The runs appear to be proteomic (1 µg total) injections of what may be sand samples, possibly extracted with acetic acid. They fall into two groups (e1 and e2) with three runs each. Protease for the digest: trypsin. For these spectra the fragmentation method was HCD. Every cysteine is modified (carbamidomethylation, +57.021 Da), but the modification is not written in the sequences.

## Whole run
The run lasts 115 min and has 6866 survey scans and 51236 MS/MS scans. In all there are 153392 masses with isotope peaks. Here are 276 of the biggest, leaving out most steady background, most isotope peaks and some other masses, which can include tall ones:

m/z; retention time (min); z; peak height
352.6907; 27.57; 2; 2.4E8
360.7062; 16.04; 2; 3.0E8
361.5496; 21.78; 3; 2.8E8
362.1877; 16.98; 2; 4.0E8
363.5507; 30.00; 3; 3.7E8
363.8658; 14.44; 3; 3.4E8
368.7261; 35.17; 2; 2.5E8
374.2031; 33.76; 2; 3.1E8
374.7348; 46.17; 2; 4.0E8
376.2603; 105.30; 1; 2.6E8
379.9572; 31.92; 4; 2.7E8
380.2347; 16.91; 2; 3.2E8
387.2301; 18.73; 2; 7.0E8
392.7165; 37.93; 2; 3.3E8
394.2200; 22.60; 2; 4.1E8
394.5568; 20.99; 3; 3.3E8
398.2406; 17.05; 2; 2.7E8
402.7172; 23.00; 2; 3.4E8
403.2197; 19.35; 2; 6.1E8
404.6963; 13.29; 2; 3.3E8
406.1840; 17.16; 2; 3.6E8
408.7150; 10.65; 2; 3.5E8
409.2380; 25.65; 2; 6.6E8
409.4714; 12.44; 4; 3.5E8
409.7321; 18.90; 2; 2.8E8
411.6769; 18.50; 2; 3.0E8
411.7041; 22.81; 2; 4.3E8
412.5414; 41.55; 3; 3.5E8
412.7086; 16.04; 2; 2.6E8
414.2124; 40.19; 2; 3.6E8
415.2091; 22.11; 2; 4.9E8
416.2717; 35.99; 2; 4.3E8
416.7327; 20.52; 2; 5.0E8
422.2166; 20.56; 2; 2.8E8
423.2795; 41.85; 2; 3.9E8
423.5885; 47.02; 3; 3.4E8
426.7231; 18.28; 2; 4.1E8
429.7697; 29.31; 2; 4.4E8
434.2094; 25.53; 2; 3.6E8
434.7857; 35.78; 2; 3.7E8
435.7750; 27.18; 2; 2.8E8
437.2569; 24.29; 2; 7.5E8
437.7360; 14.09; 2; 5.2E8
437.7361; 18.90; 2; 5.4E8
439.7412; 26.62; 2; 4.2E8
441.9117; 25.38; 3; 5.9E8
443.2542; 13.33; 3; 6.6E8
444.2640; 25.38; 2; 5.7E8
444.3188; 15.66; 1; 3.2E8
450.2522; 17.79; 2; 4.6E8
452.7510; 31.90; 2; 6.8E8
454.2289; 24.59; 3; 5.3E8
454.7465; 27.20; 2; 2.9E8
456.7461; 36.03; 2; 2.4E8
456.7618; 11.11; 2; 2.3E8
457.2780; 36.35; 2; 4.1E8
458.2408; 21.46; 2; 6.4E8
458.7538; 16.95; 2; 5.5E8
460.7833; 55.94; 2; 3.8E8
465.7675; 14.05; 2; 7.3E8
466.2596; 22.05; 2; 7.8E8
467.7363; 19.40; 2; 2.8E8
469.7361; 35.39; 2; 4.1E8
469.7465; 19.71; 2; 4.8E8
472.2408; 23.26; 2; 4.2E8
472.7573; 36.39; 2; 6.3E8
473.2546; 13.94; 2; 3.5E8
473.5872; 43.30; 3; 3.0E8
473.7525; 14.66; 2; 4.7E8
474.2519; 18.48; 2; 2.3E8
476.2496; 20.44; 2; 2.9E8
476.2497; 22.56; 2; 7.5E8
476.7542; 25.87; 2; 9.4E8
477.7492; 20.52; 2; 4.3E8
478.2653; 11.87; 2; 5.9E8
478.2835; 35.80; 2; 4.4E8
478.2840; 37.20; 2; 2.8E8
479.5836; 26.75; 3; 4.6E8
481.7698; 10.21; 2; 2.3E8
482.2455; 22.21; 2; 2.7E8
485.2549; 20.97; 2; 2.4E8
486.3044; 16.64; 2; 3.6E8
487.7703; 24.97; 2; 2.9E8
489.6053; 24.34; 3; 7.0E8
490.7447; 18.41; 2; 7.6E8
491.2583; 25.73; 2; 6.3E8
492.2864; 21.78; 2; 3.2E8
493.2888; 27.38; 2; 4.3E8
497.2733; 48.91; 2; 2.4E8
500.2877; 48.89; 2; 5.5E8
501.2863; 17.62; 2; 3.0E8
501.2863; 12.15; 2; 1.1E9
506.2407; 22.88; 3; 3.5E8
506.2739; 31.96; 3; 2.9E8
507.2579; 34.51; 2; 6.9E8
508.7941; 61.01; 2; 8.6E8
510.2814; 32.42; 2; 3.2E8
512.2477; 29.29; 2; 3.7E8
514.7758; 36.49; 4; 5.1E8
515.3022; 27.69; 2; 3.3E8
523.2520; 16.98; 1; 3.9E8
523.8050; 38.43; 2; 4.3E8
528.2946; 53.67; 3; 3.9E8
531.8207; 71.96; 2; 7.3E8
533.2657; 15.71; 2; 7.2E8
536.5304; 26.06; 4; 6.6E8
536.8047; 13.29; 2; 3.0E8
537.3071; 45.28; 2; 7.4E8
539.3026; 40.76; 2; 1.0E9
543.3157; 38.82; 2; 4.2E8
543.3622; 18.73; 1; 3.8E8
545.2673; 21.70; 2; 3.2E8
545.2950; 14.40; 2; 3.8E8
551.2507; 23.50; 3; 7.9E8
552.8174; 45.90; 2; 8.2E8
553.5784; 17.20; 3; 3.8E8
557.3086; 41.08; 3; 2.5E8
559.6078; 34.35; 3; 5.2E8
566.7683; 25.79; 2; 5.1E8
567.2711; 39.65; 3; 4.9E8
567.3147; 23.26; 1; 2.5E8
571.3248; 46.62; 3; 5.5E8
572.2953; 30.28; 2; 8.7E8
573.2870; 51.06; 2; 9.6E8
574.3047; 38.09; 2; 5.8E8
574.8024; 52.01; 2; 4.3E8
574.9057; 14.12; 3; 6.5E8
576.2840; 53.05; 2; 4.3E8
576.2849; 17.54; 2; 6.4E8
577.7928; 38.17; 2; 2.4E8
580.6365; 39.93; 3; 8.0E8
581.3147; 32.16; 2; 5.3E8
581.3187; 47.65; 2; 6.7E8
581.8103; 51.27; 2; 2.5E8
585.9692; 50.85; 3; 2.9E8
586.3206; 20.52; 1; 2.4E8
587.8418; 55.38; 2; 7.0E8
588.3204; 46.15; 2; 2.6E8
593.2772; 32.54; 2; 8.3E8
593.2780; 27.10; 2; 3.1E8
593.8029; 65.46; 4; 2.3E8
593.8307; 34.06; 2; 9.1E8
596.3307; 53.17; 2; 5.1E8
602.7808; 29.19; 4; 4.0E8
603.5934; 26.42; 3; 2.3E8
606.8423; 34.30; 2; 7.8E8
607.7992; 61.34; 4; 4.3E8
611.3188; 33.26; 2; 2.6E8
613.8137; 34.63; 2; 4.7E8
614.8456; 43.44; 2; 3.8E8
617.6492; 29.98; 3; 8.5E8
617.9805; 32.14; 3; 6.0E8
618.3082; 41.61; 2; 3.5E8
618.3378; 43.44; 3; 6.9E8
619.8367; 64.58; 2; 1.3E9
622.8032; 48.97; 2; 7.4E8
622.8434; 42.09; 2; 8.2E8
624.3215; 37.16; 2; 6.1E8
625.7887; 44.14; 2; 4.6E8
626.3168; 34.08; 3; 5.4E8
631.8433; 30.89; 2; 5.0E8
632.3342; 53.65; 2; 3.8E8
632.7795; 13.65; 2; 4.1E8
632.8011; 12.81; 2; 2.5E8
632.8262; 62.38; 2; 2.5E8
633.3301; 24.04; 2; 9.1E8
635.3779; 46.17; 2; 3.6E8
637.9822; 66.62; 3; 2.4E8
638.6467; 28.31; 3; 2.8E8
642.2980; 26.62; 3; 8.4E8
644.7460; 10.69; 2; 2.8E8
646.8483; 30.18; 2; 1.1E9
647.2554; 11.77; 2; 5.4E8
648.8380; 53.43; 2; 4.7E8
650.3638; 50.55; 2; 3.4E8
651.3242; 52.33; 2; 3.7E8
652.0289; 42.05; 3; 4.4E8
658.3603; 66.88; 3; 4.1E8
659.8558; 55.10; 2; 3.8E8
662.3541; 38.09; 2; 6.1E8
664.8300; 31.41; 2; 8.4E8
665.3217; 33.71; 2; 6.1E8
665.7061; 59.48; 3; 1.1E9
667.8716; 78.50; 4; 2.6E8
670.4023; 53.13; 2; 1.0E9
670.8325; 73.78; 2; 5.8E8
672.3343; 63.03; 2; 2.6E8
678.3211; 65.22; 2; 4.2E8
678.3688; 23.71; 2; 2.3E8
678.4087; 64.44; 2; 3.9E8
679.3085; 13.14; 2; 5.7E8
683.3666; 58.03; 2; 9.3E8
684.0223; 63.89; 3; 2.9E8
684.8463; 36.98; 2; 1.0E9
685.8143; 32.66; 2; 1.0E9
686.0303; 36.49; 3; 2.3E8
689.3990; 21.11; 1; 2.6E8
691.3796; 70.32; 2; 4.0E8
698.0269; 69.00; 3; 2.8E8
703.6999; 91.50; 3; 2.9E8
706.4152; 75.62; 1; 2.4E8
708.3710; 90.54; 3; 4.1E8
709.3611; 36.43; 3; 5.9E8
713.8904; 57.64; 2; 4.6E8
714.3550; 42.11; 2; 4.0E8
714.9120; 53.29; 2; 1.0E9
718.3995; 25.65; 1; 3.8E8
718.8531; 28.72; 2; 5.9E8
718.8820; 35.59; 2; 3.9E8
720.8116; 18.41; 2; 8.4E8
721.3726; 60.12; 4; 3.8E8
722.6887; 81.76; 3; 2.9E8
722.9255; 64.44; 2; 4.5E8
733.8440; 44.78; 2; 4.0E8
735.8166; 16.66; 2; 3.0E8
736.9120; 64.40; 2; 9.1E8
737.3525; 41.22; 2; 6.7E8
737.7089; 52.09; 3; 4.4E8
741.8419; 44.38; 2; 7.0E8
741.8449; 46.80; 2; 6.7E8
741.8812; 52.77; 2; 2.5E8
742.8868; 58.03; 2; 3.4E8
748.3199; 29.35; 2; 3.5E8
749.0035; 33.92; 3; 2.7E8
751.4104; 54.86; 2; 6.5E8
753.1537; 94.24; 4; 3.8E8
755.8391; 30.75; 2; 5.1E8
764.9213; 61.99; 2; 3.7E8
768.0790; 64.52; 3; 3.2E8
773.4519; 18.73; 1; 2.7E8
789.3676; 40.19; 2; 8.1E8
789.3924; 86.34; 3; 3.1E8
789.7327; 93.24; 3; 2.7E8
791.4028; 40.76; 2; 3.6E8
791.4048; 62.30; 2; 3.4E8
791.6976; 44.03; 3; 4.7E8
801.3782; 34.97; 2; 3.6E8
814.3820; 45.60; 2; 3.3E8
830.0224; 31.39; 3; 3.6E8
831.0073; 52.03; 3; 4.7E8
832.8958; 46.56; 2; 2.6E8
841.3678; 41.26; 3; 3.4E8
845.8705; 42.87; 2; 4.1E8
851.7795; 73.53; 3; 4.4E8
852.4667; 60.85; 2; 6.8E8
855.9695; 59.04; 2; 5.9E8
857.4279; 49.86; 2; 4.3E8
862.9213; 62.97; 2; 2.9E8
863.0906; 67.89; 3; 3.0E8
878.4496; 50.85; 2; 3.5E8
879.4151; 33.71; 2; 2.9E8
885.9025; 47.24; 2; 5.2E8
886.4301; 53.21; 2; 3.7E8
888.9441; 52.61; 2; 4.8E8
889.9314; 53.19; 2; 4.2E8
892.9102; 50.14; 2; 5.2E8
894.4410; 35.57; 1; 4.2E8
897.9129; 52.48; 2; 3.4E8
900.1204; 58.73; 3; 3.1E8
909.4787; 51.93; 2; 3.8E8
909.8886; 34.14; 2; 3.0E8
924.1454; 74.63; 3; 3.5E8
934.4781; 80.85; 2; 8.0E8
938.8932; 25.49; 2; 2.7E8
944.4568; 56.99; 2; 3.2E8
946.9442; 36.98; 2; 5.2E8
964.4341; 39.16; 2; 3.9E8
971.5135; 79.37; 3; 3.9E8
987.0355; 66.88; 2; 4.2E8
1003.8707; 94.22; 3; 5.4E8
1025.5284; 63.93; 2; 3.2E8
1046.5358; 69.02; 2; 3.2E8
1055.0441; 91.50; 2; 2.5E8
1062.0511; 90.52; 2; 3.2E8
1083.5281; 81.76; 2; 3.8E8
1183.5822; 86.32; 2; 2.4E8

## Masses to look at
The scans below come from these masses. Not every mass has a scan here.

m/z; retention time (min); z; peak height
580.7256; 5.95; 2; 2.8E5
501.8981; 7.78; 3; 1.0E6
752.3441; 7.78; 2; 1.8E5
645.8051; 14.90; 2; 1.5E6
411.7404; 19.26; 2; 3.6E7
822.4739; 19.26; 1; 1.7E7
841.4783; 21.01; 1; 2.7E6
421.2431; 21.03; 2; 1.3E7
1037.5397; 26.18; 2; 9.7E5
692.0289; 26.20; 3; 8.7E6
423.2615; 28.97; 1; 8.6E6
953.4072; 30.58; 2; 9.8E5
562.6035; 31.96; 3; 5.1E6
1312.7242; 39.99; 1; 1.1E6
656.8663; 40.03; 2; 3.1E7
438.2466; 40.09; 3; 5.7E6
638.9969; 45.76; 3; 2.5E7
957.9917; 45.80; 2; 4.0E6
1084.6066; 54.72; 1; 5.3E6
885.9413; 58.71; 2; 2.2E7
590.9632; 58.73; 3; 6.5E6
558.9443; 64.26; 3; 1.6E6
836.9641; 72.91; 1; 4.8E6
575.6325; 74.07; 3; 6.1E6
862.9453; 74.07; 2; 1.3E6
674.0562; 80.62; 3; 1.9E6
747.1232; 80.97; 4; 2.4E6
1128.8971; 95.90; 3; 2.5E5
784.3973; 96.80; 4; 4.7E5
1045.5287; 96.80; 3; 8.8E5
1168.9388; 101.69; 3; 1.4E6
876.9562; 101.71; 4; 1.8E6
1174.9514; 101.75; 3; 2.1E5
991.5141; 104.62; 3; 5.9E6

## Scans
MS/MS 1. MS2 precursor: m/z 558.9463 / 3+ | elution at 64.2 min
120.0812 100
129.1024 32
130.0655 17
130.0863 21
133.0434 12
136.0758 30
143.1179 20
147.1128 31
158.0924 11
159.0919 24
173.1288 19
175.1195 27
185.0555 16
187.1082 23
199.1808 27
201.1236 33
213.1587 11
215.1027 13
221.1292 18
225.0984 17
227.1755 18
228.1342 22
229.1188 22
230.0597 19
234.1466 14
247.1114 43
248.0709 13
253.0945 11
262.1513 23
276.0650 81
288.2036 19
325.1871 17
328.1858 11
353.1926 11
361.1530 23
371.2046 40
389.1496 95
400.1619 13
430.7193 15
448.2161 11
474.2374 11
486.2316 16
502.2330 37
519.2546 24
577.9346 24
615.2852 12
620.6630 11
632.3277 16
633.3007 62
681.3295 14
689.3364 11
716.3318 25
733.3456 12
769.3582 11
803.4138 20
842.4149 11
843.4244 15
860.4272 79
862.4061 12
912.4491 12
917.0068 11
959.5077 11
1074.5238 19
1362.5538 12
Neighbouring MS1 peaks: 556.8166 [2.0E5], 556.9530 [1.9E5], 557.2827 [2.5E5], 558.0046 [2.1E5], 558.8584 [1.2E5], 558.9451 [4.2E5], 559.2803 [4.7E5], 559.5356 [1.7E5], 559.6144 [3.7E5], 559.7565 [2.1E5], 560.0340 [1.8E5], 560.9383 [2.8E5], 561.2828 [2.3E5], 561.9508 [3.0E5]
Peptide: CDIIVDVGGIFDHSK (prob. 99%)
Assigned peaks:
120.0812 → imm(F)
129.1024 → y1-H2O
130.0863 → y1-NH3
133.0434 → a1
147.1128 → y1
187.1082 → internal VD-CO
199.1808 → internal II-CO
201.1236 → internal DI-CO
213.1587 → internal IV
215.1027 → internal VD
225.0984 → internal HS
227.1755 → internal II
228.1342 → internal GGI
229.1188 → internal DI
234.1466 → y2
248.0709 → a2
253.0945 → internal DH
276.0650 → b2
328.1858 → internal IVD
353.1926 → y3-H2O
361.1530 → a3
371.2046 → y3
389.1496 → b3
400.1619 → internal FDH
430.7193 → y8²⁺
474.2374 → a4
486.2316 → y4
502.2330 → b4
615.2852 → y5-H2O
633.3007 → y5
716.3318 → b6
803.4138 → y7
842.4149 → y8-H2O
860.4272 → y8
959.5077 → y9
1074.5238 → y10

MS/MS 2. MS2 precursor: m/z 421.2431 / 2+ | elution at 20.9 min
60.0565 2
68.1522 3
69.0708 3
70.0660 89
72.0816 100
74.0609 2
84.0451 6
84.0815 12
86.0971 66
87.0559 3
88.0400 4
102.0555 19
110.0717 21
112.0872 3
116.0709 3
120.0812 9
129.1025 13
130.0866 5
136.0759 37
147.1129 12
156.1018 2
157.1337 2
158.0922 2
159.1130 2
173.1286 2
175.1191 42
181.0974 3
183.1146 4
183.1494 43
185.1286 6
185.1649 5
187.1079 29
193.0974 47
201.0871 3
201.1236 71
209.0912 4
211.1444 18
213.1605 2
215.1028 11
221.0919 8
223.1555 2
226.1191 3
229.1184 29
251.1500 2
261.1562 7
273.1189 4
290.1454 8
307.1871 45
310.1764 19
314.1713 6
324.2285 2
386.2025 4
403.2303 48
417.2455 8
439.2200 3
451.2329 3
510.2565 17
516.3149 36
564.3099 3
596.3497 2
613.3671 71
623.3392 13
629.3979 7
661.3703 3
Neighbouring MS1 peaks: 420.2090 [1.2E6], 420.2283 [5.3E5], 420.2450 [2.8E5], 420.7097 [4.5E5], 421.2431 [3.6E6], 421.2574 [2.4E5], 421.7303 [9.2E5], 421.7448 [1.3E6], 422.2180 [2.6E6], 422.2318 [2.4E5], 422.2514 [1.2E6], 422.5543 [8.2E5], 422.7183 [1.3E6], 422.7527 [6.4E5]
Peptide: VEPIIDR (prob. 95%)
Assigned peaks:
70.0660 → imm(P)
72.0816 → imm(V)
84.0451 → imm(E-H2O)
86.0971 → imm(L/I)
88.0400 → imm(D)
102.0555 → imm(E)
112.0872 → imm(R-NH3)
158.0922 → y1-NH3
175.1191 → y1
183.1494 → internal PI-CO
201.1236 → a2
211.1444 → internal PI
229.1184 → b2
273.1189 → y2-NH3
290.1454 → y2
307.1871 → y5²⁺
324.2285 → internal PII
386.2025 → y3-NH3
403.2303 → y3
516.3149 → y4
613.3671 → y5

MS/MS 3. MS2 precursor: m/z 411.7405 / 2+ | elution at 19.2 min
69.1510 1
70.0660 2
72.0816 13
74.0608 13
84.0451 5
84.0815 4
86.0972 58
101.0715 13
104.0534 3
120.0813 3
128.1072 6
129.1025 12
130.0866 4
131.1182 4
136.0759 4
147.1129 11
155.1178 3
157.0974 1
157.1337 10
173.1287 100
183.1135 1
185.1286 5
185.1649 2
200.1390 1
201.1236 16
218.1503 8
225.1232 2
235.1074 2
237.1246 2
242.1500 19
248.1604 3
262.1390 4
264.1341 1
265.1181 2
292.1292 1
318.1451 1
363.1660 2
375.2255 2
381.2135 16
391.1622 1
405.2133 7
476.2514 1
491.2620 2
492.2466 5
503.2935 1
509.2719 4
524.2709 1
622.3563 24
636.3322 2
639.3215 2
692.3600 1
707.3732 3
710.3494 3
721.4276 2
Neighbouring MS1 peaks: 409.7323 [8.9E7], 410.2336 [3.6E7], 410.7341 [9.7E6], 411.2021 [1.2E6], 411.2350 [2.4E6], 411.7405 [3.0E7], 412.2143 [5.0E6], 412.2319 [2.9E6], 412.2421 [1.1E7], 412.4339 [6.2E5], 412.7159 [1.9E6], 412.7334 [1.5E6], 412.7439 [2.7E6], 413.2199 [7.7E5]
Peptide: TVLQYAK (prob. 99%)
Assigned peaks:
72.0816 → imm(V)
74.0608 → a1
84.0451 → imm(Q-NH3)
84.0815 → imm(K-NH3)
86.0972 → imm(L/I)
101.0715 → imm(Q)
129.1025 → y1-H2O
130.0866 → y1-NH3
136.0759 → imm(Y)
147.1129 → y1
173.1287 → a2
183.1135 → b2-H2O
200.1390 → y2-H2O
201.1236 → b2
218.1503 → y2
235.1074 → internal YA
242.1500 → internal LQ
264.1341 → internal QY-CO
292.1292 → internal QY
363.1660 → internal QYA
381.2135 → y3
405.2133 → internal LQY
476.2514 → internal LQYA
491.2620 → y4-H2O
492.2466 → y4-NH3
509.2719 → y4
622.3563 → y5
721.4276 → y6

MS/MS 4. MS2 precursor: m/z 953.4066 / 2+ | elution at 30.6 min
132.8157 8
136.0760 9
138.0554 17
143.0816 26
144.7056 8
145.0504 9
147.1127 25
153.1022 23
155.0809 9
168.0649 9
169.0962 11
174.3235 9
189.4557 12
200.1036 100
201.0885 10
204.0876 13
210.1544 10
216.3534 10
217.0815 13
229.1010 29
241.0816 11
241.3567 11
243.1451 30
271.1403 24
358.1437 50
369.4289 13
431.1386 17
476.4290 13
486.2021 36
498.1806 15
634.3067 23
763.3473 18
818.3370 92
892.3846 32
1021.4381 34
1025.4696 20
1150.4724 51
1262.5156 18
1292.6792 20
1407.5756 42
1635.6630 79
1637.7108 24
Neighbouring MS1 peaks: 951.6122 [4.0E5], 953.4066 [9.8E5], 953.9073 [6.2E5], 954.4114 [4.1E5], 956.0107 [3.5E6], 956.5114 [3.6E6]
Peptide: AAGAPMEQEEEEADDSVK (prob. 99%)
Assigned peaks:
143.0816 → b2
147.1127 → y1
169.0962 → internal AP
200.1036 → b3
201.0885 → internal EA
229.1010 → internal PM
243.1451 → a4
271.1403 → b4
358.1437 → internal PME
431.1386 → internal EADD
486.2021 → internal PMEQ
634.3067 → y6
763.3473 → y7
818.3370 → y14²⁺
892.3846 → y8
1021.4381 → y9
1150.4724 → y10
1407.5756 → y12
1635.6630 → y14

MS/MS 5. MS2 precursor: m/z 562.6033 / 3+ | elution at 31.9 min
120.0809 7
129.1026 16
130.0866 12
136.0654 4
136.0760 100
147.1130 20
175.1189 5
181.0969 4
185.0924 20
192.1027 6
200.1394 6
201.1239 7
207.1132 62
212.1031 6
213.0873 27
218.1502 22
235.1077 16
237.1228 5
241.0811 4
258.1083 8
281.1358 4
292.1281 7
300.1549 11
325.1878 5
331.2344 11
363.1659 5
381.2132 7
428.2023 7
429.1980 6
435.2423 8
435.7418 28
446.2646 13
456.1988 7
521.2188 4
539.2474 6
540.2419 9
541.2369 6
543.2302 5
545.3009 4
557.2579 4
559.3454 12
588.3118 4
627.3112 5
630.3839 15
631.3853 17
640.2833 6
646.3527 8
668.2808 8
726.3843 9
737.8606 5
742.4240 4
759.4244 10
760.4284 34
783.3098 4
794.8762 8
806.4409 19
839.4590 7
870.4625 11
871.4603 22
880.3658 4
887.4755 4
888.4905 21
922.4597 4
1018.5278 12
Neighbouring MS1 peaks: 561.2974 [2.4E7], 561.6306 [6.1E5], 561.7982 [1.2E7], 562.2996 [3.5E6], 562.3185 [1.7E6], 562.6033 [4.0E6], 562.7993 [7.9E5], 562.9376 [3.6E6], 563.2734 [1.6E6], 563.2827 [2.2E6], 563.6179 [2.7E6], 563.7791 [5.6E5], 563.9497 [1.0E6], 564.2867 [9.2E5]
Peptide: PDFGGGHPDPNLTYAK (prob. 90%)
Assigned peaks:
120.0809 → imm(F)
129.1026 → y1-H2O
130.0866 → y1-NH3
136.0760 → imm(Y)
147.1130 → y1
185.0924 → a2
200.1394 → y2-H2O
201.1239 → y2-NH3
213.0873 → b2
218.1502 → y2
325.1878 → internal PNL
381.2132 → y3
640.2833 → a7
668.2808 → b7
794.8762 → y15²⁺
806.4409 → y7
880.3658 → b9
1018.5278 → y9

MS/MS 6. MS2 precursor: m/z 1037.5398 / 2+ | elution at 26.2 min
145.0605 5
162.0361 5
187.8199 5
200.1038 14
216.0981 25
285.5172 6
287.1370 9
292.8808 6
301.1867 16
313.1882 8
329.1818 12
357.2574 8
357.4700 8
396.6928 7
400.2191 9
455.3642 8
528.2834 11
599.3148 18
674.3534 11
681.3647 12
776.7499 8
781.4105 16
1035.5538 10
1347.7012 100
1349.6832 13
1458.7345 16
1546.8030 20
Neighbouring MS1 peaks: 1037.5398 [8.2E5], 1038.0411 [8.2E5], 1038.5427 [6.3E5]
Peptide: SGAIAQAQPAQQEIHAATGPK (prob. 90%)
Assigned peaks:
145.0605 → b2
200.1038 → internal AQ
216.0981 → b3
301.1867 → y3
313.1882 → internal IAQ
329.1818 → b4
400.2191 → b5
599.3148 → b7
674.3534 → y13²⁺
681.3647 → y7
1347.7012 → y13
1458.7345 → y14-NH3
1546.8030 → y15

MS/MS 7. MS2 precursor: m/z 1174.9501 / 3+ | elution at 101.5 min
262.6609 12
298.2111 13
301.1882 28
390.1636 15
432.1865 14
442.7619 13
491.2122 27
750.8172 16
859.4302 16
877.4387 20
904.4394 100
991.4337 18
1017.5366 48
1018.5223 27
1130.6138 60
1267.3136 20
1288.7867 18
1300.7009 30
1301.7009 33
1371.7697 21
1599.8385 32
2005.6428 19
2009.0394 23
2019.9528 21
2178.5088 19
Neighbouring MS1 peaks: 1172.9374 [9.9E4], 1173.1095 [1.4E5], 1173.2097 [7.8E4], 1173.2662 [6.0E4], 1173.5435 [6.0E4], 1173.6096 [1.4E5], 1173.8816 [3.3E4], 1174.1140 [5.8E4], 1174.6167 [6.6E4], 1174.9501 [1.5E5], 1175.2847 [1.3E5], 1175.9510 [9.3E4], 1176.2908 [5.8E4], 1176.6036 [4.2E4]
Peptide: VFDEVSSLVSSNGLNM[Oxidation]LINNAGILLPYEVDGPK selected as M+2 (prob. 65%) or VFDEVSSLVSSN[Deamidated]GLNM[Oxidation]LINNAGILLPYEVDGPK selected as M+1 (prob. 20%)
Assigned peaks for the leading candidate:
301.1882 → y3
491.2122 → b4
859.4302 → b8-H2O
877.4387 → b8
904.4394 → y8
1017.5366 → y9
1130.6138 → y10
1300.7009 → y12
1301.7009 → y12 13C
1371.7697 → y13
1599.8385 → y15

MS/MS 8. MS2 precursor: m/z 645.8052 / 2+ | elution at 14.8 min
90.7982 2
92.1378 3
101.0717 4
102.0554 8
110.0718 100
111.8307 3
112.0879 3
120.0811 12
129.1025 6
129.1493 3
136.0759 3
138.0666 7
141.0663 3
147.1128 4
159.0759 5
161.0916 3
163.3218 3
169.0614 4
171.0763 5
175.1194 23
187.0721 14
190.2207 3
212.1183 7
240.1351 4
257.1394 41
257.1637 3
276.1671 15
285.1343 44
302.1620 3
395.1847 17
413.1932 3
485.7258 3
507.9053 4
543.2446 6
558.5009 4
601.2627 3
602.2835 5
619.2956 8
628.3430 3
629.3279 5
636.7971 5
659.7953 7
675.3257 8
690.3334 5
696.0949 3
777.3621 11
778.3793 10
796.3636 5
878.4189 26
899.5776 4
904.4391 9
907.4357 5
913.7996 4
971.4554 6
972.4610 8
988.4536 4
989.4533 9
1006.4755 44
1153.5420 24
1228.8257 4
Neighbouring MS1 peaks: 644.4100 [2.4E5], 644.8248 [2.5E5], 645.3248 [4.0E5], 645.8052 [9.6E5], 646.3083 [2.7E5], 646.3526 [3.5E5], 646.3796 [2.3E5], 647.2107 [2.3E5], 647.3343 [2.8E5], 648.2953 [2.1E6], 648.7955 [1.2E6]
Peptide: HFQTSAGNCLR (prob. 99%)
Assigned peaks:
101.0717 → imm(Q)
110.0718 → imm(H)
112.0879 → imm(R-NH3)
120.0811 → imm(F)
141.0663 → internal SA-H2O
159.0759 → internal SA
175.1194 → y1
257.1394 → a2
285.1343 → b2
395.1847 → b3-H2O
413.1932 → b3
601.2627 → b5
619.2956 → y5
636.7971 → prec-H2O²⁺
690.3334 → y6
777.3621 → y7
878.4189 → y8
988.4536 → y9-H2O
989.4533 → y9-NH3
1006.4755 → y9
1153.5420 → y10

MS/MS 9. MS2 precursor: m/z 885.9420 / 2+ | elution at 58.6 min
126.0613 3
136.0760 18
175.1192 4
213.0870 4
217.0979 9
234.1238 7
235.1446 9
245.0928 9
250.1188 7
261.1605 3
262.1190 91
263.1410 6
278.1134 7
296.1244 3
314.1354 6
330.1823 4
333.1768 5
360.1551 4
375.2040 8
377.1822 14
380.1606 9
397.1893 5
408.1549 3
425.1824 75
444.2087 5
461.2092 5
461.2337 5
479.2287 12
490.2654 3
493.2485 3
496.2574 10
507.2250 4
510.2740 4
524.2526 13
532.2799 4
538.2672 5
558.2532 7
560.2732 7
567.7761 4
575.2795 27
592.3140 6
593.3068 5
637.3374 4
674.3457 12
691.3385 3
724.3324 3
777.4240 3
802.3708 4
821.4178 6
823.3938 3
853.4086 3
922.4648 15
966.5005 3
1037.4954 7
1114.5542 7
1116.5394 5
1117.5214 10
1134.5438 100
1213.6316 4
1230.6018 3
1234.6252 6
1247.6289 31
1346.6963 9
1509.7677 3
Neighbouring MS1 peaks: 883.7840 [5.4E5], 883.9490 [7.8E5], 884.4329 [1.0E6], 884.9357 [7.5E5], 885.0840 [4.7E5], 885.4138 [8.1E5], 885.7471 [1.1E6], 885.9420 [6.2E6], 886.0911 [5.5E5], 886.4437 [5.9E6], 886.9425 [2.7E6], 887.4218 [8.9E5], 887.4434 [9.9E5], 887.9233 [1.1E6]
Peptide: FNYVLPDTFVNQGEK (prob. 99%)
Assigned peaks:
136.0760 → imm(Y)
213.0870 → internal PD
234.1238 → a2
235.1446 → internal YV-CO
245.0928 → b2-NH3
250.1188 → internal NY-CO
262.1190 → b2
263.1410 → internal YV
278.1134 → internal NY
296.1244 → internal PDT-H2O
314.1354 → internal PDT
333.1768 → y3
377.1822 → internal NYV
397.1893 → a3
408.1549 → b3-NH3
425.1824 → b3
444.2087 → y4-NH3
461.2337 → y4
490.2654 → internal NYVL
496.2574 → a4
507.2250 → b4-NH3
524.2526 → b4
558.2532 → y5-NH3
560.2732 → internal PDTFV
567.7761 → y10²⁺
575.2795 → y5
637.3374 → b5
674.3457 → y6
821.4178 → y7
922.4648 → y8
1037.4954 → y9
1116.5394 → y10-H2O
1117.5214 → y10-NH3
1134.5438 → y10
1230.6018 → y11-NH3
1247.6289 → y11
1346.6963 → y12
1509.7677 → y13

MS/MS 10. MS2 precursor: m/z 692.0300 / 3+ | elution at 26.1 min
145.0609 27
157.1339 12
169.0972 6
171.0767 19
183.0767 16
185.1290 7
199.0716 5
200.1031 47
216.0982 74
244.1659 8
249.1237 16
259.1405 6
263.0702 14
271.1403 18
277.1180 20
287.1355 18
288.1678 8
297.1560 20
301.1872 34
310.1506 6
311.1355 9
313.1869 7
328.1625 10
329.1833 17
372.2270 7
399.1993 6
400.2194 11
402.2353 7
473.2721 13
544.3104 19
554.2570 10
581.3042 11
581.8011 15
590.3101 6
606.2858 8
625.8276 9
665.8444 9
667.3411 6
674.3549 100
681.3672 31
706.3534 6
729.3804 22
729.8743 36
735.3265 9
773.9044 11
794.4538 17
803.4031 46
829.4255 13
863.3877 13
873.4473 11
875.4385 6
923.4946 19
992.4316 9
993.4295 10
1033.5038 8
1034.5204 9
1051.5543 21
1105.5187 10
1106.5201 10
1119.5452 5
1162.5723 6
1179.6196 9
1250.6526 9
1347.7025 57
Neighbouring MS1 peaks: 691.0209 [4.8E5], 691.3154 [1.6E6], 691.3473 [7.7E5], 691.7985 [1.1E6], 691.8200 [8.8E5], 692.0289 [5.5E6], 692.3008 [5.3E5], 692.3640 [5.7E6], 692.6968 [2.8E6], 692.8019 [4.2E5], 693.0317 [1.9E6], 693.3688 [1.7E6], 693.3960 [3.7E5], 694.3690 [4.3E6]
The same neutral mass as scan 6, in a different charge state and at about the same time. The peaks in common include scan 6's b2, b3, b4, b5, y3, y7, y13 and y13²⁺.
Peptide: SGAIAQAQPAQQEIHAATGPK (prob. 99%)
Assigned peaks:
145.0609 → b2
157.1339 → internal AI-CO
169.0972 → internal PA
185.1290 → internal AI
200.1031 → internal AQ
216.0982 → b3
244.1659 → y2
271.1403 → internal AQA
297.1560 → internal AQP
301.1872 → y3
313.1869 → internal IAQ
328.1625 → internal QAQ
329.1833 → b4
372.2270 → a5
399.1993 → internal AQAQ
400.2194 → b5
402.2353 → y4
473.2721 → y5
544.3104 → y6
554.2570 → internal PAQQE
581.3042 → b7-H2O
581.8011 → y11-NH3²⁺
590.3101 → y11²⁺
625.8276 → y12²⁺
665.8444 → y13-NH3²⁺
667.3411 → internal PAQQEI
674.3549 → y13²⁺
681.3672 → y7
729.3804 → y14-H2O²⁺
729.8743 → y14-NH3²⁺
773.9044 → y15²⁺
794.4538 → y8
829.4255 → y16-NH3²⁺
873.4473 → y17²⁺
923.4946 → y9
1034.5204 → y10-NH3
1051.5543 → y10
1179.6196 → y11
1250.6526 → y12
1347.7025 → y13

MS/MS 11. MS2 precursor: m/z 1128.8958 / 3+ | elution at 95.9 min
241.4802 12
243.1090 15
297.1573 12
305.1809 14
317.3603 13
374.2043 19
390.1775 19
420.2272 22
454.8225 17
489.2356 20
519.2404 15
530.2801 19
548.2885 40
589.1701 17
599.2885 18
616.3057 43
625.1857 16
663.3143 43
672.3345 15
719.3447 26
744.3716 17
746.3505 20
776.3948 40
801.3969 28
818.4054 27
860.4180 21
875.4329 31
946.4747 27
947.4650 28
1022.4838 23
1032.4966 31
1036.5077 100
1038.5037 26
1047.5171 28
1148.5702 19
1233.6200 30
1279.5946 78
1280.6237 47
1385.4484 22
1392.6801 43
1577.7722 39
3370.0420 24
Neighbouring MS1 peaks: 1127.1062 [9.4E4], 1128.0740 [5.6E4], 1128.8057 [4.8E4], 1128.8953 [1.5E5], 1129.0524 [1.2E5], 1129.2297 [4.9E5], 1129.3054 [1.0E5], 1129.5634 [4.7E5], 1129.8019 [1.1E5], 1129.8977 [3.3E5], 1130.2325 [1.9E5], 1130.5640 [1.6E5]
Peptide: VSIEQNFQPLYNQFVNAIENPYLDQCIK (prob. 90%)
Assigned peaks:
374.2043 → internal PLY
390.1775 → internal QNF
420.2272 → y3
489.2356 → internal PYLD
548.2885 → y4
616.3057 → internal PLYNQ
663.3143 → y5
776.3948 → y6
818.4054 → b7
946.4747 → b8
1036.5077 → y8
1279.5946 → y10
1392.6801 → y11
1577.7722 → y13

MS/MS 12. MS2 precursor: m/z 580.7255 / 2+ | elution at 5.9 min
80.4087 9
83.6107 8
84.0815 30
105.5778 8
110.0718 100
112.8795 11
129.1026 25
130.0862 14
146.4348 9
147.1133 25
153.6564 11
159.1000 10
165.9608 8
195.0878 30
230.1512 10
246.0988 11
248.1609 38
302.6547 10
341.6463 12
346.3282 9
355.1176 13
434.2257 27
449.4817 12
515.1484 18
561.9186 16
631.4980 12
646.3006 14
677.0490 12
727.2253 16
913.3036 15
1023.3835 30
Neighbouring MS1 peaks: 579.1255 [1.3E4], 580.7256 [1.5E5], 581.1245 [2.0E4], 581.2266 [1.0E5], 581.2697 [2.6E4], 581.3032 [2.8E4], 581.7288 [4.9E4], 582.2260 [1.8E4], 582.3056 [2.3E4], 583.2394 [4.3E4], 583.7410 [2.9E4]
Peptide: HGCCPDGETK (prob. 99%)
Assigned peaks:
84.0815 → imm(K-NH3)
110.0718 → imm(H)
129.1026 → y1-H2O
130.0862 → y1-NH3
147.1133 → y1
195.0878 → b2
230.1512 → y2-H2O
248.1609 → y2
355.1176 → b3
434.2257 → y4
515.1484 → b4
646.3006 → y6
727.2253 → b6
913.3036 → b8
1023.3835 → y9

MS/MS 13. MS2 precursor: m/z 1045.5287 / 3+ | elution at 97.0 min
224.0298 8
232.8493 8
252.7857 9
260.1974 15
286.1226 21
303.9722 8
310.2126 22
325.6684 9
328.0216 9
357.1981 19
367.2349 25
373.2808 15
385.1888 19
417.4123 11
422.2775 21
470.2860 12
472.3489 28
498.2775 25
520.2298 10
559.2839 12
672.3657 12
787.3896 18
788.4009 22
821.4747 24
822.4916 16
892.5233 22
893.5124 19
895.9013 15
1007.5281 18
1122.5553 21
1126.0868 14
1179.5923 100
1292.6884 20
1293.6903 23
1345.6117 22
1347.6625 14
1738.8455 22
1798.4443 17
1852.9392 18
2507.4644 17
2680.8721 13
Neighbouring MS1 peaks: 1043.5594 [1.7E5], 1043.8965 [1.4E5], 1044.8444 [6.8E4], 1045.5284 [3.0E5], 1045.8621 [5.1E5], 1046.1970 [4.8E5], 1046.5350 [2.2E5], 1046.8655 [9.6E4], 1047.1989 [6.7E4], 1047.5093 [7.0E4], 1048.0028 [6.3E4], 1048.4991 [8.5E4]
Peptide: GMPVLPALNYLDLSDNELGDDASFDVLIK (prob. 90%)
Assigned peaks:
260.1974 → y2
286.1226 → b3
310.2126 → internal PVL
357.1981 → a4
373.2808 → y3
385.1888 → b4
472.3489 → y4
498.2775 → b5
559.2839 → internal PALNY
821.4747 → y7
892.5233 → y8
1007.5281 → y9
1122.5553 → y10
1179.5923 → y11
1292.6884 → y12
1293.6903 → y12 13C

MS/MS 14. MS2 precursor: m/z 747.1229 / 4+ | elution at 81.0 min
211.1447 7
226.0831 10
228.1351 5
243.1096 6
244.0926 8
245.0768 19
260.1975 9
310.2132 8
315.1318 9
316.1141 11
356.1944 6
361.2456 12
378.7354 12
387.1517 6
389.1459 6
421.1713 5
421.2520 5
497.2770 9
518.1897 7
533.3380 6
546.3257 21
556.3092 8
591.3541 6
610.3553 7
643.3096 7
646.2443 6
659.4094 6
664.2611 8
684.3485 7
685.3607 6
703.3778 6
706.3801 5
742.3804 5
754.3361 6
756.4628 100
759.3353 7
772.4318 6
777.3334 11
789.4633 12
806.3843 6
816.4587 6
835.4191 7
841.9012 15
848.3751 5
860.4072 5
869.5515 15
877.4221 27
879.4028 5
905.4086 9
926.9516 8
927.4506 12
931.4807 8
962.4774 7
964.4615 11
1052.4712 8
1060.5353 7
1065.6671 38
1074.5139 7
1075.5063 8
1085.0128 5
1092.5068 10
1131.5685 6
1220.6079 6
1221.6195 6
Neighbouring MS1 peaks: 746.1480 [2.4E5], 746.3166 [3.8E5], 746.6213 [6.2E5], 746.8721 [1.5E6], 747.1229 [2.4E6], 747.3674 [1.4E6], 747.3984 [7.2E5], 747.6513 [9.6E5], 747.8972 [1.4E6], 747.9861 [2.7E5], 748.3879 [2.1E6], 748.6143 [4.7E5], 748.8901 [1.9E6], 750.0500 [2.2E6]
Peptide: TVINQFLDEAVAAEDFKQEEDMVTLK selected as M+2 (prob. 99%)
Assigned peaks:
260.1975 → y2
316.1141 → internal DEA
356.1944 → internal INQ
361.2456 → y3
387.1517 → internal QEE
556.3092 → b5
591.3541 → y5
684.3485 → y11²⁺
685.3607 → b6-H2O
703.3778 → b6
706.3801 → y6
806.3843 → y13²⁺
816.4587 → b7
835.4191 → y7
841.9012 → y14²⁺
877.4221 → y15²⁺
926.9516 → y16²⁺
927.4506 → y16²⁺ 13C
931.4807 → b8
962.4774 → y17²⁺
964.4615 → y8
1060.5353 → b9
1074.5139 → y9-H2O
1075.5063 → y9-NH3
1131.5685 → b10
1220.6079 → y10
1221.6195 → y10 13C

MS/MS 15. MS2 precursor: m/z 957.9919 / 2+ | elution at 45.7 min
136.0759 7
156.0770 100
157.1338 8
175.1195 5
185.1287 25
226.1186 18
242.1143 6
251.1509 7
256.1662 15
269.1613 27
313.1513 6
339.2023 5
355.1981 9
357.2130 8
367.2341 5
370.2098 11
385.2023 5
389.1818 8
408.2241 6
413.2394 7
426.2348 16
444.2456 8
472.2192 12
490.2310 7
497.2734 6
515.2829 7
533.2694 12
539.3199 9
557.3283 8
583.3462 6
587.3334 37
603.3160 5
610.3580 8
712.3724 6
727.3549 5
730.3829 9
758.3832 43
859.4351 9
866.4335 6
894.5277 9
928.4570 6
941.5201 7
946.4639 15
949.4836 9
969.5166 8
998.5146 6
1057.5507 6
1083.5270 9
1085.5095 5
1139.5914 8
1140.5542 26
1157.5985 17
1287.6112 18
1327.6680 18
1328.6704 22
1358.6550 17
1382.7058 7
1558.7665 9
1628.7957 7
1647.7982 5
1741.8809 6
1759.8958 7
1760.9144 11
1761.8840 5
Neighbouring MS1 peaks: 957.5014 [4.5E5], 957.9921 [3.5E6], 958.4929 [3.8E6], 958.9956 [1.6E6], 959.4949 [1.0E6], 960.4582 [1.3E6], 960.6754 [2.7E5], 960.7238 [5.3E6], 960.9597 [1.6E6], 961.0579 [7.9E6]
Peptide: LAATSLAFGHSTPQYTLH (prob. 99%)
Assigned peaks:
136.0759 → imm(Y)
156.0770 → y1
157.1338 → a2
185.1287 → b2
226.1186 → internal PQ
251.1509 → y2-H2O
256.1662 → b3
269.1613 → y2
339.2023 → b4-H2O
357.2130 → b4
370.2098 → y3
389.1818 → internal PQY
426.2348 → b5-H2O
444.2456 → b5
490.2310 → internal TPQY
533.2694 → y4
539.3199 → b6-H2O
557.3283 → b6
603.3160 → internal PQYTL
610.3580 → b7-H2O
758.3832 → y6
859.4351 → y7
928.4570 → y8-H2O
941.5201 → a10
946.4639 → y8
949.4836 → prec-NH3²⁺
969.5166 → b10
1083.5270 → y9
1139.5914 → b12-H2O
1140.5542 → y10
1157.5985 → b12
1287.6112 → y11
1358.6550 → y12
1382.7058 → b14
1558.7665 → y14
1628.7957 → b16-H2O
1741.8809 → b17-H2O
1759.8958 → b17

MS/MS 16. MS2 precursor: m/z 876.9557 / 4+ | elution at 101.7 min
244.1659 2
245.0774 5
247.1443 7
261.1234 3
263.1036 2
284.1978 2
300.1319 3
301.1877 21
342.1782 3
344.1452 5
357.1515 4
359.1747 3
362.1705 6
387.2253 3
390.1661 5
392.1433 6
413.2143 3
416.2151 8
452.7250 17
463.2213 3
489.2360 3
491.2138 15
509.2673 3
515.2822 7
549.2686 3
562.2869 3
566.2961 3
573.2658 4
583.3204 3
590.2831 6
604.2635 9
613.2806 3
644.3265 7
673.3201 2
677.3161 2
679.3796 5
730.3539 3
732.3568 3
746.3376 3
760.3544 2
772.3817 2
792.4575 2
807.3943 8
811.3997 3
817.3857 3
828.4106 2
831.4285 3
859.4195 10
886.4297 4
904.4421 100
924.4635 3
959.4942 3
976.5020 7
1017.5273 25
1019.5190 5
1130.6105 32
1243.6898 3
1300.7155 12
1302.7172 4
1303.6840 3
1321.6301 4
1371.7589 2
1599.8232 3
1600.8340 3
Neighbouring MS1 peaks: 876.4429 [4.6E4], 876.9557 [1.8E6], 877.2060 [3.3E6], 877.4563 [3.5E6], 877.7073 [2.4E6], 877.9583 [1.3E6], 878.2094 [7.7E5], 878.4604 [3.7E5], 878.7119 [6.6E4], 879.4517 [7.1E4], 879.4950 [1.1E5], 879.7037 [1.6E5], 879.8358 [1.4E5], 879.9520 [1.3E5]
Peptide: VFDEVSSLVSSNGLNMLINNAGILLPYEVDGPK (prob. 99%)
Assigned peaks:
244.1659 → y2
245.0774 → internal DE
247.1443 → b2
261.1234 → internal PY
263.1036 → internal FD
284.1978 → internal GIL
300.1319 → internal NNA
301.1877 → y3
342.1782 → internal INN
344.1452 → internal DEV
357.1515 → internal NNAG
359.1747 → internal LNM
362.1705 → b3
387.2253 → internal VSSL
390.1661 → internal PYE
392.1433 → internal FDE
413.2143 → internal INNA
416.2151 → y4
452.7250 → y8²⁺
463.2213 → a4
489.2360 → internal PYEV
491.2138 → b4
509.2673 → y9²⁺
515.2822 → y5
562.2869 → a5
590.2831 → b5
604.2635 → internal PYEVD
644.3265 → y6
677.3161 → b6
746.3376 → b7-H2O
807.3943 → y7
859.4195 → b8-H2O
886.4297 → y8-H2O
904.4421 → y8
976.5020 → b9
1017.5273 → y9
1130.6105 → y10
1243.6898 → y11
1300.7155 → y12
1321.6301 → b13
1371.7589 → y13

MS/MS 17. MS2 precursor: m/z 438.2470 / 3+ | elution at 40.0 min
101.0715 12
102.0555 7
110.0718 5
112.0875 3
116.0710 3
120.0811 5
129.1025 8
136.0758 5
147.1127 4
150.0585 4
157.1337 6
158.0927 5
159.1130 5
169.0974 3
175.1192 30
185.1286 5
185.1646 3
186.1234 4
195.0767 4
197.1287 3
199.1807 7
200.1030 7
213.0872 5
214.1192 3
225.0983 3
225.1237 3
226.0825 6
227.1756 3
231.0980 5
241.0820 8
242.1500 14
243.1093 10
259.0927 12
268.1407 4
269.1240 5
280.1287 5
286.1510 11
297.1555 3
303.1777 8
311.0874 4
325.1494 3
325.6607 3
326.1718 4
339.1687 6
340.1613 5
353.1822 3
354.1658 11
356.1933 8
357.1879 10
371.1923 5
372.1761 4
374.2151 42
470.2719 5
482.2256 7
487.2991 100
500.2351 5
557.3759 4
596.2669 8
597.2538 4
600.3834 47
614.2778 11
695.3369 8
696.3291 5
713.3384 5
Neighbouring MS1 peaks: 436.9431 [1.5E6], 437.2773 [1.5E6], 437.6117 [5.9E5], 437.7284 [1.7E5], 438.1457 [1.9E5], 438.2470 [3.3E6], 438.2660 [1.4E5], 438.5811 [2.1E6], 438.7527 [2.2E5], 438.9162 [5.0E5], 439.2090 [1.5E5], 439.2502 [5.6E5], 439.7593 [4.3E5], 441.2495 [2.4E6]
Peptide: EELQNVIIAQR (prob. 99%)
Assigned peaks:
101.0715 → imm(Q)
102.0555 → a1
112.0875 → imm(R-NH3)
157.1337 → internal IA-CO
158.0927 → y1-NH3
175.1192 → y1
185.1286 → internal IA
186.1234 → internal NV-CO
199.1807 → internal II-CO
200.1030 → internal AQ
214.1192 → internal NV
227.1756 → internal II
231.0980 → a2
241.0820 → b2-H2O
242.1500 → internal LQ
243.1093 → internal QN
259.0927 → b2
286.1510 → y2-NH3
303.1777 → y2
353.1822 → internal ELQ-H2O
354.1658 → b3-H2O
356.1933 → internal LQN
357.1879 → y3-NH3
371.1923 → internal ELQ
372.1761 → b3
374.2151 → y3
470.2719 → y4-NH3
482.2256 → b4-H2O
487.2991 → y4
500.2351 → b4
596.2669 → b5-H2O
597.2538 → b5-NH3
600.3834 → y5
614.2778 → b5
695.3369 → b6-H2O

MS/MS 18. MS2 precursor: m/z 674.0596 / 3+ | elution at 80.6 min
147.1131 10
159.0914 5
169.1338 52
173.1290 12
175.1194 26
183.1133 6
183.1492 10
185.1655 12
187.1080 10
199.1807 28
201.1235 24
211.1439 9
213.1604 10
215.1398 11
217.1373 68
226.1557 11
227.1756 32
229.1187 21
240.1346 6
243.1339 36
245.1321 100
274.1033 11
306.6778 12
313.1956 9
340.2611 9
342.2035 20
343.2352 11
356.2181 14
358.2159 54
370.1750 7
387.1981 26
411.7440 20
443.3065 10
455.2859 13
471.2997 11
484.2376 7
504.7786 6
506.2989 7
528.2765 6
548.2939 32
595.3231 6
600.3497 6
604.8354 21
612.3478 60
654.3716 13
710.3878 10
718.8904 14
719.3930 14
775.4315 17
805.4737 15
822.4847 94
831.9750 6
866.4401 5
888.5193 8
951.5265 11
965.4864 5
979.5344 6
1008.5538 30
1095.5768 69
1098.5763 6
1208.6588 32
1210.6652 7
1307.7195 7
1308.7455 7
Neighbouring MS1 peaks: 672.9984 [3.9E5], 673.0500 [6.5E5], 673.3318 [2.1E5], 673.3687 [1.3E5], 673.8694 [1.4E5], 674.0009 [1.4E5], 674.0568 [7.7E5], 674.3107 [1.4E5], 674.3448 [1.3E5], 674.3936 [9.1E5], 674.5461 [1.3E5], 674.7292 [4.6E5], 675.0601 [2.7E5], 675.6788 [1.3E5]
Peptide: LMLLLEVISGEPLPKPDR (prob. 99%)
Assigned peaks:
173.1290 → internal IS-CO
175.1194 → y1
183.1133 → internal IS-H2O
183.1492 → internal PL-CO
185.1655 → internal VI-CO
199.1807 → internal LL-CO
201.1235 → internal IS
211.1439 → internal PL
213.1604 → internal VI
215.1398 → internal LE-CO
217.1373 → a2
226.1557 → internal PK
227.1756 → internal LL
229.1187 → internal EV
243.1339 → internal LE
245.1321 → b2
274.1033 → internal SGE
306.6778 → y5²⁺
340.2611 → internal LLL
342.2035 → internal LEV
356.2181 → internal LLE
358.2159 → b3
370.1750 → y3-NH3
387.1981 → y3
411.7440 → y7²⁺
443.3065 → a4
455.2859 → internal LLEV
471.2997 → b4
504.7786 → y9²⁺
548.2939 → y10²⁺
595.3231 → y5-NH3
604.8354 → y11²⁺
612.3478 → y5
654.3716 → y12²⁺
718.8904 → y13²⁺
719.3930 → y13²⁺ 13C
775.4315 → y14²⁺
822.4847 → y7
831.9750 → y15²⁺
888.5193 → y16²⁺
951.5265 → y8
1008.5538 → y9
1095.5768 → y10
1208.6588 → y11
1307.7195 → y12

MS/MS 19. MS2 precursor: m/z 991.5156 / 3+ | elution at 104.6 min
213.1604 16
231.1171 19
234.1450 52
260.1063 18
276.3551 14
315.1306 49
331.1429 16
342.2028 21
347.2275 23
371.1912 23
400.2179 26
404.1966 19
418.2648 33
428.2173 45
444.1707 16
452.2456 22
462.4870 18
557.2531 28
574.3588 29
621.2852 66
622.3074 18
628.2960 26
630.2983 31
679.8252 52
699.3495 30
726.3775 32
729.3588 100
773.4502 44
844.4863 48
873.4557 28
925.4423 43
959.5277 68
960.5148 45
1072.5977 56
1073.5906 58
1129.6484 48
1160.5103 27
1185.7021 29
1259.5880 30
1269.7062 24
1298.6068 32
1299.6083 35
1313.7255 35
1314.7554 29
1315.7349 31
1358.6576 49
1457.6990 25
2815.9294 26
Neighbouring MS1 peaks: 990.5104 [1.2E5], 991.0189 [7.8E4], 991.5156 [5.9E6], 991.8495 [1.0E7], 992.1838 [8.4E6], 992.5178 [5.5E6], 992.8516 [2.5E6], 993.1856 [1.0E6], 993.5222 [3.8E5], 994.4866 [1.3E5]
Peptide: AQDIEAGDGTTTVVVMAGALLDAAQNLLSK (prob. 99%)
Assigned peaks:
231.1171 → internal VM
234.1450 → y2
260.1063 → internal MAG
315.1306 → b3
331.1429 → internal MAGA
342.2028 → internal LLD
347.2275 → y3
371.1912 → internal IEAG
400.2179 → a4
428.2173 → b4
557.2531 → b5
574.3588 → y5
628.2960 → b6
773.4502 → y7
844.4863 → y8
959.5277 → y9
1072.5977 → y10
1160.5103 → b12
1185.7021 → y11
1259.5880 → b13
1313.7255 → y13
1358.6576 → b14
1457.6990 → b15

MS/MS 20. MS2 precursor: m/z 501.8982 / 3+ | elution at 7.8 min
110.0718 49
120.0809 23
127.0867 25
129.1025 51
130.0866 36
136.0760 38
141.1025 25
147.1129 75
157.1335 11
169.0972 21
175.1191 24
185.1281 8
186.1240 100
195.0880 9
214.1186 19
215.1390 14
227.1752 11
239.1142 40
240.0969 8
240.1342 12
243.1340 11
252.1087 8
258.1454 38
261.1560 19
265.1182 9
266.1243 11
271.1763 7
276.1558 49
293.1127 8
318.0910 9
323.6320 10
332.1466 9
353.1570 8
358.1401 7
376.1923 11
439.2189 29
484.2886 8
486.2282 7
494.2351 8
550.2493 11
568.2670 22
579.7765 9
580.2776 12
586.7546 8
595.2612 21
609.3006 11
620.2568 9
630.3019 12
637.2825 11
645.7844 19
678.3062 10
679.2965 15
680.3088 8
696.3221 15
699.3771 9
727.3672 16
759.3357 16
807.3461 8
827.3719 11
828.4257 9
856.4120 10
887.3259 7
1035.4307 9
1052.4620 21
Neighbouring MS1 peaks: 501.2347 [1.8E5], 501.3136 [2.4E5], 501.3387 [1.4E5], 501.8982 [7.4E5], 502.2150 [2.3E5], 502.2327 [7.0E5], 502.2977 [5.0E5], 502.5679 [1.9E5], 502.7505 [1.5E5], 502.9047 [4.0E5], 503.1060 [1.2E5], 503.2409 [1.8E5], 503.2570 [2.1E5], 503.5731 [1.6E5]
Peptide: NVTHNNQQEYEK (prob. 99%)
Assigned peaks:
110.0718 → imm(H)
129.1025 → y1-H2O
130.0866 → y1-NH3
136.0760 → imm(Y)
147.1129 → y1
186.1240 → a2
214.1186 → b2
239.1142 → internal TH
252.1087 → internal HN
258.1454 → y2-H2O
265.1182 → internal EY-CO
276.1558 → y2
293.1127 → internal EY
332.1466 → b6-NH3²⁺
353.1570 → internal THN
439.2189 → y3
550.2493 → y4-H2O
568.2670 → y4
586.7546 → y9-NH3²⁺
595.2612 → y9²⁺
637.2825 → y10-NH3²⁺
645.7844 → y10²⁺
678.3062 → y5-H2O
679.2965 → b11²⁺
680.3088 → b6
696.3221 → y5
807.3461 → y6-NH3
1035.4307 → y8-NH3
1052.4620 → y8

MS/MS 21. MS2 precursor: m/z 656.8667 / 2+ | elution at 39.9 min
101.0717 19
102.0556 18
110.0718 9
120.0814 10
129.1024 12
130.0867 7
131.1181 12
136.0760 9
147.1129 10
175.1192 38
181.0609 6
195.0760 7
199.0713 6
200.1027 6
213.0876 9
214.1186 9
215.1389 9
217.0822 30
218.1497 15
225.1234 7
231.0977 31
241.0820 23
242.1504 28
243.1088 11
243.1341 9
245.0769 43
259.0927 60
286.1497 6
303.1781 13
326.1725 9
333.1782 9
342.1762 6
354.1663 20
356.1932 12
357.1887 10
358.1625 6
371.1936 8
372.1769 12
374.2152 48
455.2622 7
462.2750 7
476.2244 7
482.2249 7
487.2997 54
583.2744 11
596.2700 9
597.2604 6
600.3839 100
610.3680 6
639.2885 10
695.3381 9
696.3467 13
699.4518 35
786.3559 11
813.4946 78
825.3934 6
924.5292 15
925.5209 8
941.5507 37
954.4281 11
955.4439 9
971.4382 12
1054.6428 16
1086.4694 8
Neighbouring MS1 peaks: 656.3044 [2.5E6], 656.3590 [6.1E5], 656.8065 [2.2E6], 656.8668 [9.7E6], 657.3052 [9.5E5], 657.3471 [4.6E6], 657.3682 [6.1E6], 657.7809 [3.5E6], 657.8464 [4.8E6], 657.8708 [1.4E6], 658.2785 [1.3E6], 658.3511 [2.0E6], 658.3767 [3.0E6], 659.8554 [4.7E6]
Same neutral mass as scan 17, at another charge and at about the same time. Shared peaks include scan 17's b2, b3, y1, y2, y3, y4 and y5.
Peptide: EELQNVIIAQR (prob. 99%)
Assigned peaks:
101.0717 → imm(Q)
102.0556 → a1
175.1192 → y1
200.1027 → internal AQ
214.1186 → internal NV
215.1389 → internal EL-CO
225.1234 → internal EL-H2O
231.0977 → a2
241.0820 → b2-H2O
242.1504 → internal LQ
243.1088 → internal QN
243.1341 → internal EL
259.0927 → b2
286.1497 → y2-NH3
303.1781 → y2
342.1762 → internal QNV
354.1663 → b3-H2O
356.1932 → internal LQN
357.1887 → y3-NH3
371.1936 → internal ELQ
372.1769 → b3
374.2152 → y3
455.2622 → internal LQNV
482.2249 → b4-H2O
487.2997 → y4
596.2700 → b5-H2O
600.3839 → y5
695.3381 → b6-H2O
699.4518 → y6
813.4946 → y7
924.5292 → y8-NH3
941.5507 → y8
1054.6428 → y9

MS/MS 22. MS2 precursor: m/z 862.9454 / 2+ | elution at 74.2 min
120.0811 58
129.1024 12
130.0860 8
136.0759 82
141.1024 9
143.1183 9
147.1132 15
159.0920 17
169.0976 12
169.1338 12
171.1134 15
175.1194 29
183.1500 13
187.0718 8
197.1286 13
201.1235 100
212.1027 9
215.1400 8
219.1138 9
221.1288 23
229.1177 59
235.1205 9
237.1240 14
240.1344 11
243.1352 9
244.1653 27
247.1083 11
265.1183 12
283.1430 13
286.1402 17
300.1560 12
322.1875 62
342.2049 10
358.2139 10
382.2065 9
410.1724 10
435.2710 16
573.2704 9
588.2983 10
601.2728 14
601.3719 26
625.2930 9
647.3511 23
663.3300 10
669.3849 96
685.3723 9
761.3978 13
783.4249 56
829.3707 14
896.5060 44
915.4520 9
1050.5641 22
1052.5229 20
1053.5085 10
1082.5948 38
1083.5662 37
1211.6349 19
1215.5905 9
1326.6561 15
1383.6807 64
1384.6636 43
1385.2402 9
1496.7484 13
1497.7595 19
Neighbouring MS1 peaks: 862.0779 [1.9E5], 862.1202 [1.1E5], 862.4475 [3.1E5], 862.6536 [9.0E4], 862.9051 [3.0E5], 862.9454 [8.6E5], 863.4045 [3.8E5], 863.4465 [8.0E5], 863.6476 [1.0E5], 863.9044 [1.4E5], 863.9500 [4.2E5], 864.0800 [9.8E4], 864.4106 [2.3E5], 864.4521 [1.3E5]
Peptide: DILGDEWLNPHLFR (prob. 99%)
Assigned peaks:
120.0811 → imm(F)
143.1183 → internal LG-CO
159.0920 → imm(W)
171.1134 → internal LG
175.1194 → y1
201.1235 → a2
212.1027 → internal NP
229.1177 → b2
235.1205 → internal PH
286.1402 → internal LGD
322.1875 → y2
342.2049 → b3
435.2710 → y3
669.3849 → y5
783.4249 → y6
829.3707 → b7
896.5060 → y7
1082.5948 → y8
1211.6349 → y9
1326.6561 → y10
1383.6807 → y11
1496.7484 → y12
1497.7595 → y12 13C

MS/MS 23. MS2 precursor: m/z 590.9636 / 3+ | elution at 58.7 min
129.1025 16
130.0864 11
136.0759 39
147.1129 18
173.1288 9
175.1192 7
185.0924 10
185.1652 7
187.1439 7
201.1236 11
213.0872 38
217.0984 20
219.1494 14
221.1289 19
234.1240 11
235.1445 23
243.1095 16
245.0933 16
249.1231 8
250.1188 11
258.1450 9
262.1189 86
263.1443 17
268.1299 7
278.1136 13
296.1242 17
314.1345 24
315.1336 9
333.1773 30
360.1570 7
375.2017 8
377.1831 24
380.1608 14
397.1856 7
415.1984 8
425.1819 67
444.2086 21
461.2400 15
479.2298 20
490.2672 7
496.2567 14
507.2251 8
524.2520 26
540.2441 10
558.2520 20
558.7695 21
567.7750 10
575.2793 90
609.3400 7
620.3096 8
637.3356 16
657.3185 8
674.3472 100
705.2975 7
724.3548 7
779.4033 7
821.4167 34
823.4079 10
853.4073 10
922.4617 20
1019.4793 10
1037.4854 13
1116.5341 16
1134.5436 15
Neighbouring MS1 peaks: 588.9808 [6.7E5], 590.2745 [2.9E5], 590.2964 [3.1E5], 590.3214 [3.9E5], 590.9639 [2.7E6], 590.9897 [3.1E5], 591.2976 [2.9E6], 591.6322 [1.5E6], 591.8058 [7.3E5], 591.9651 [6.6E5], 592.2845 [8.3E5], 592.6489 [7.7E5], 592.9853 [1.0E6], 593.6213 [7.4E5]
The same neutral mass as scan 9, at another charge and at about the same time. Recurring here: that scan's y4, y5, y6, y7, y8, y9, y10 and y10²⁺.
Peptide: FNYVLPDTFVNQGEK (prob. 99%)
Assigned peaks:
129.1025 → y1-H2O
130.0864 → y1-NH3
136.0759 → imm(Y)
147.1129 → y1
185.0924 → internal PD-CO
213.0872 → internal PD
221.1289 → internal TF-CO
234.1240 → a2
243.1095 → internal NQ
245.0933 → b2-NH3
249.1231 → internal TF
250.1188 → internal NY-CO
258.1450 → y2-H2O
262.1189 → b2
278.1136 → internal NY
296.1242 → internal PDT-H2O
314.1345 → internal PDT
333.1773 → y3
377.1831 → internal NYV
397.1856 → a3
425.1819 → b3
444.2086 → y4-NH3
461.2400 → y4
490.2672 → internal NYVL
496.2567 → a4
507.2251 → b4-NH3
524.2520 → b4
558.2520 → y5-NH3
558.7695 → y10-H2O²⁺
567.7750 → y10²⁺
575.2793 → y5
609.3400 → a5
620.3096 → b5-NH3
637.3356 → b5
657.3185 → y6-NH3
674.3472 → y6
821.4167 → y7
922.4617 → y8
1019.4793 → y9-H2O
1037.4854 → y9
1116.5341 → y10-H2O
1134.5436 → y10

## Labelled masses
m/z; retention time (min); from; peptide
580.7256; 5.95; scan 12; HGCCPDGETK
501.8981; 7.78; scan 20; NVTHNNQQEYEK
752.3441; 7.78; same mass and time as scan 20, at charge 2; NVTHNNQQEYEK
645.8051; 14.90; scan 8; HFQTSAGNCLR
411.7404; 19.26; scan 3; TVLQYAK
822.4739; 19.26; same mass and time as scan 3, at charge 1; TVLQYAK
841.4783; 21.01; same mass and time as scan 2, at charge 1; VEPIIDR
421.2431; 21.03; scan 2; VEPIIDR
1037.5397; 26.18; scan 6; SGAIAQAQPAQQEIHAATGPK
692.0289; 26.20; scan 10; SGAIAQAQPAQQEIHAATGPK
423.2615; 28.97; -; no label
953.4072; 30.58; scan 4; AAGAPMEQEEEEADDSVK
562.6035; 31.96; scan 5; PDFGGGHPDPNLTYAK
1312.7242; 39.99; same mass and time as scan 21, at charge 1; EELQNVIIAQR
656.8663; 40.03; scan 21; EELQNVIIAQR
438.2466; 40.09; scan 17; EELQNVIIAQR
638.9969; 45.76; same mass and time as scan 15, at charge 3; LAATSLAFGHSTPQYTLH
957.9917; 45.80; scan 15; LAATSLAFGHSTPQYTLH
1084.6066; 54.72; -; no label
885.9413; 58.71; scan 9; FNYVLPDTFVNQGEK
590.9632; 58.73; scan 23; FNYVLPDTFVNQGEK
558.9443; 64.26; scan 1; CDIIVDVGGIFDHSK
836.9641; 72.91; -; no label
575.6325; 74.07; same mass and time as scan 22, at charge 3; DILGDEWLNPHLFR
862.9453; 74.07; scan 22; DILGDEWLNPHLFR
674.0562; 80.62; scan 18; LMLLLEVISGEPLPKPDR
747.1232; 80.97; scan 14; TVINQFLDEAVAAEDFKQEEDMVTLK selected as M+2
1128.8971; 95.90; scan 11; VSIEQNFQPLYNQFVNAIENPYLDQCIK
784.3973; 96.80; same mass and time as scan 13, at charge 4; GMPVLPALNYLDLSDNELGDDASFDVLIK
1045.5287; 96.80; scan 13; GMPVLPALNYLDLSDNELGDDASFDVLIK
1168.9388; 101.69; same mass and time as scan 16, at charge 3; VFDEVSSLVSSNGLNMLINNAGILLPYEVDGPK
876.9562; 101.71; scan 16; VFDEVSSLVSSNGLNMLINNAGILLPYEVDGPK
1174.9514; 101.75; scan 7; VFDEVSSLVSSNGLNM[Oxidation]LINNAGILLPYEVDGPK selected as M+2 (uncertain)
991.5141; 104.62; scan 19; AQDIEAGDGTTTVVVMAGALLDAAQNLLSK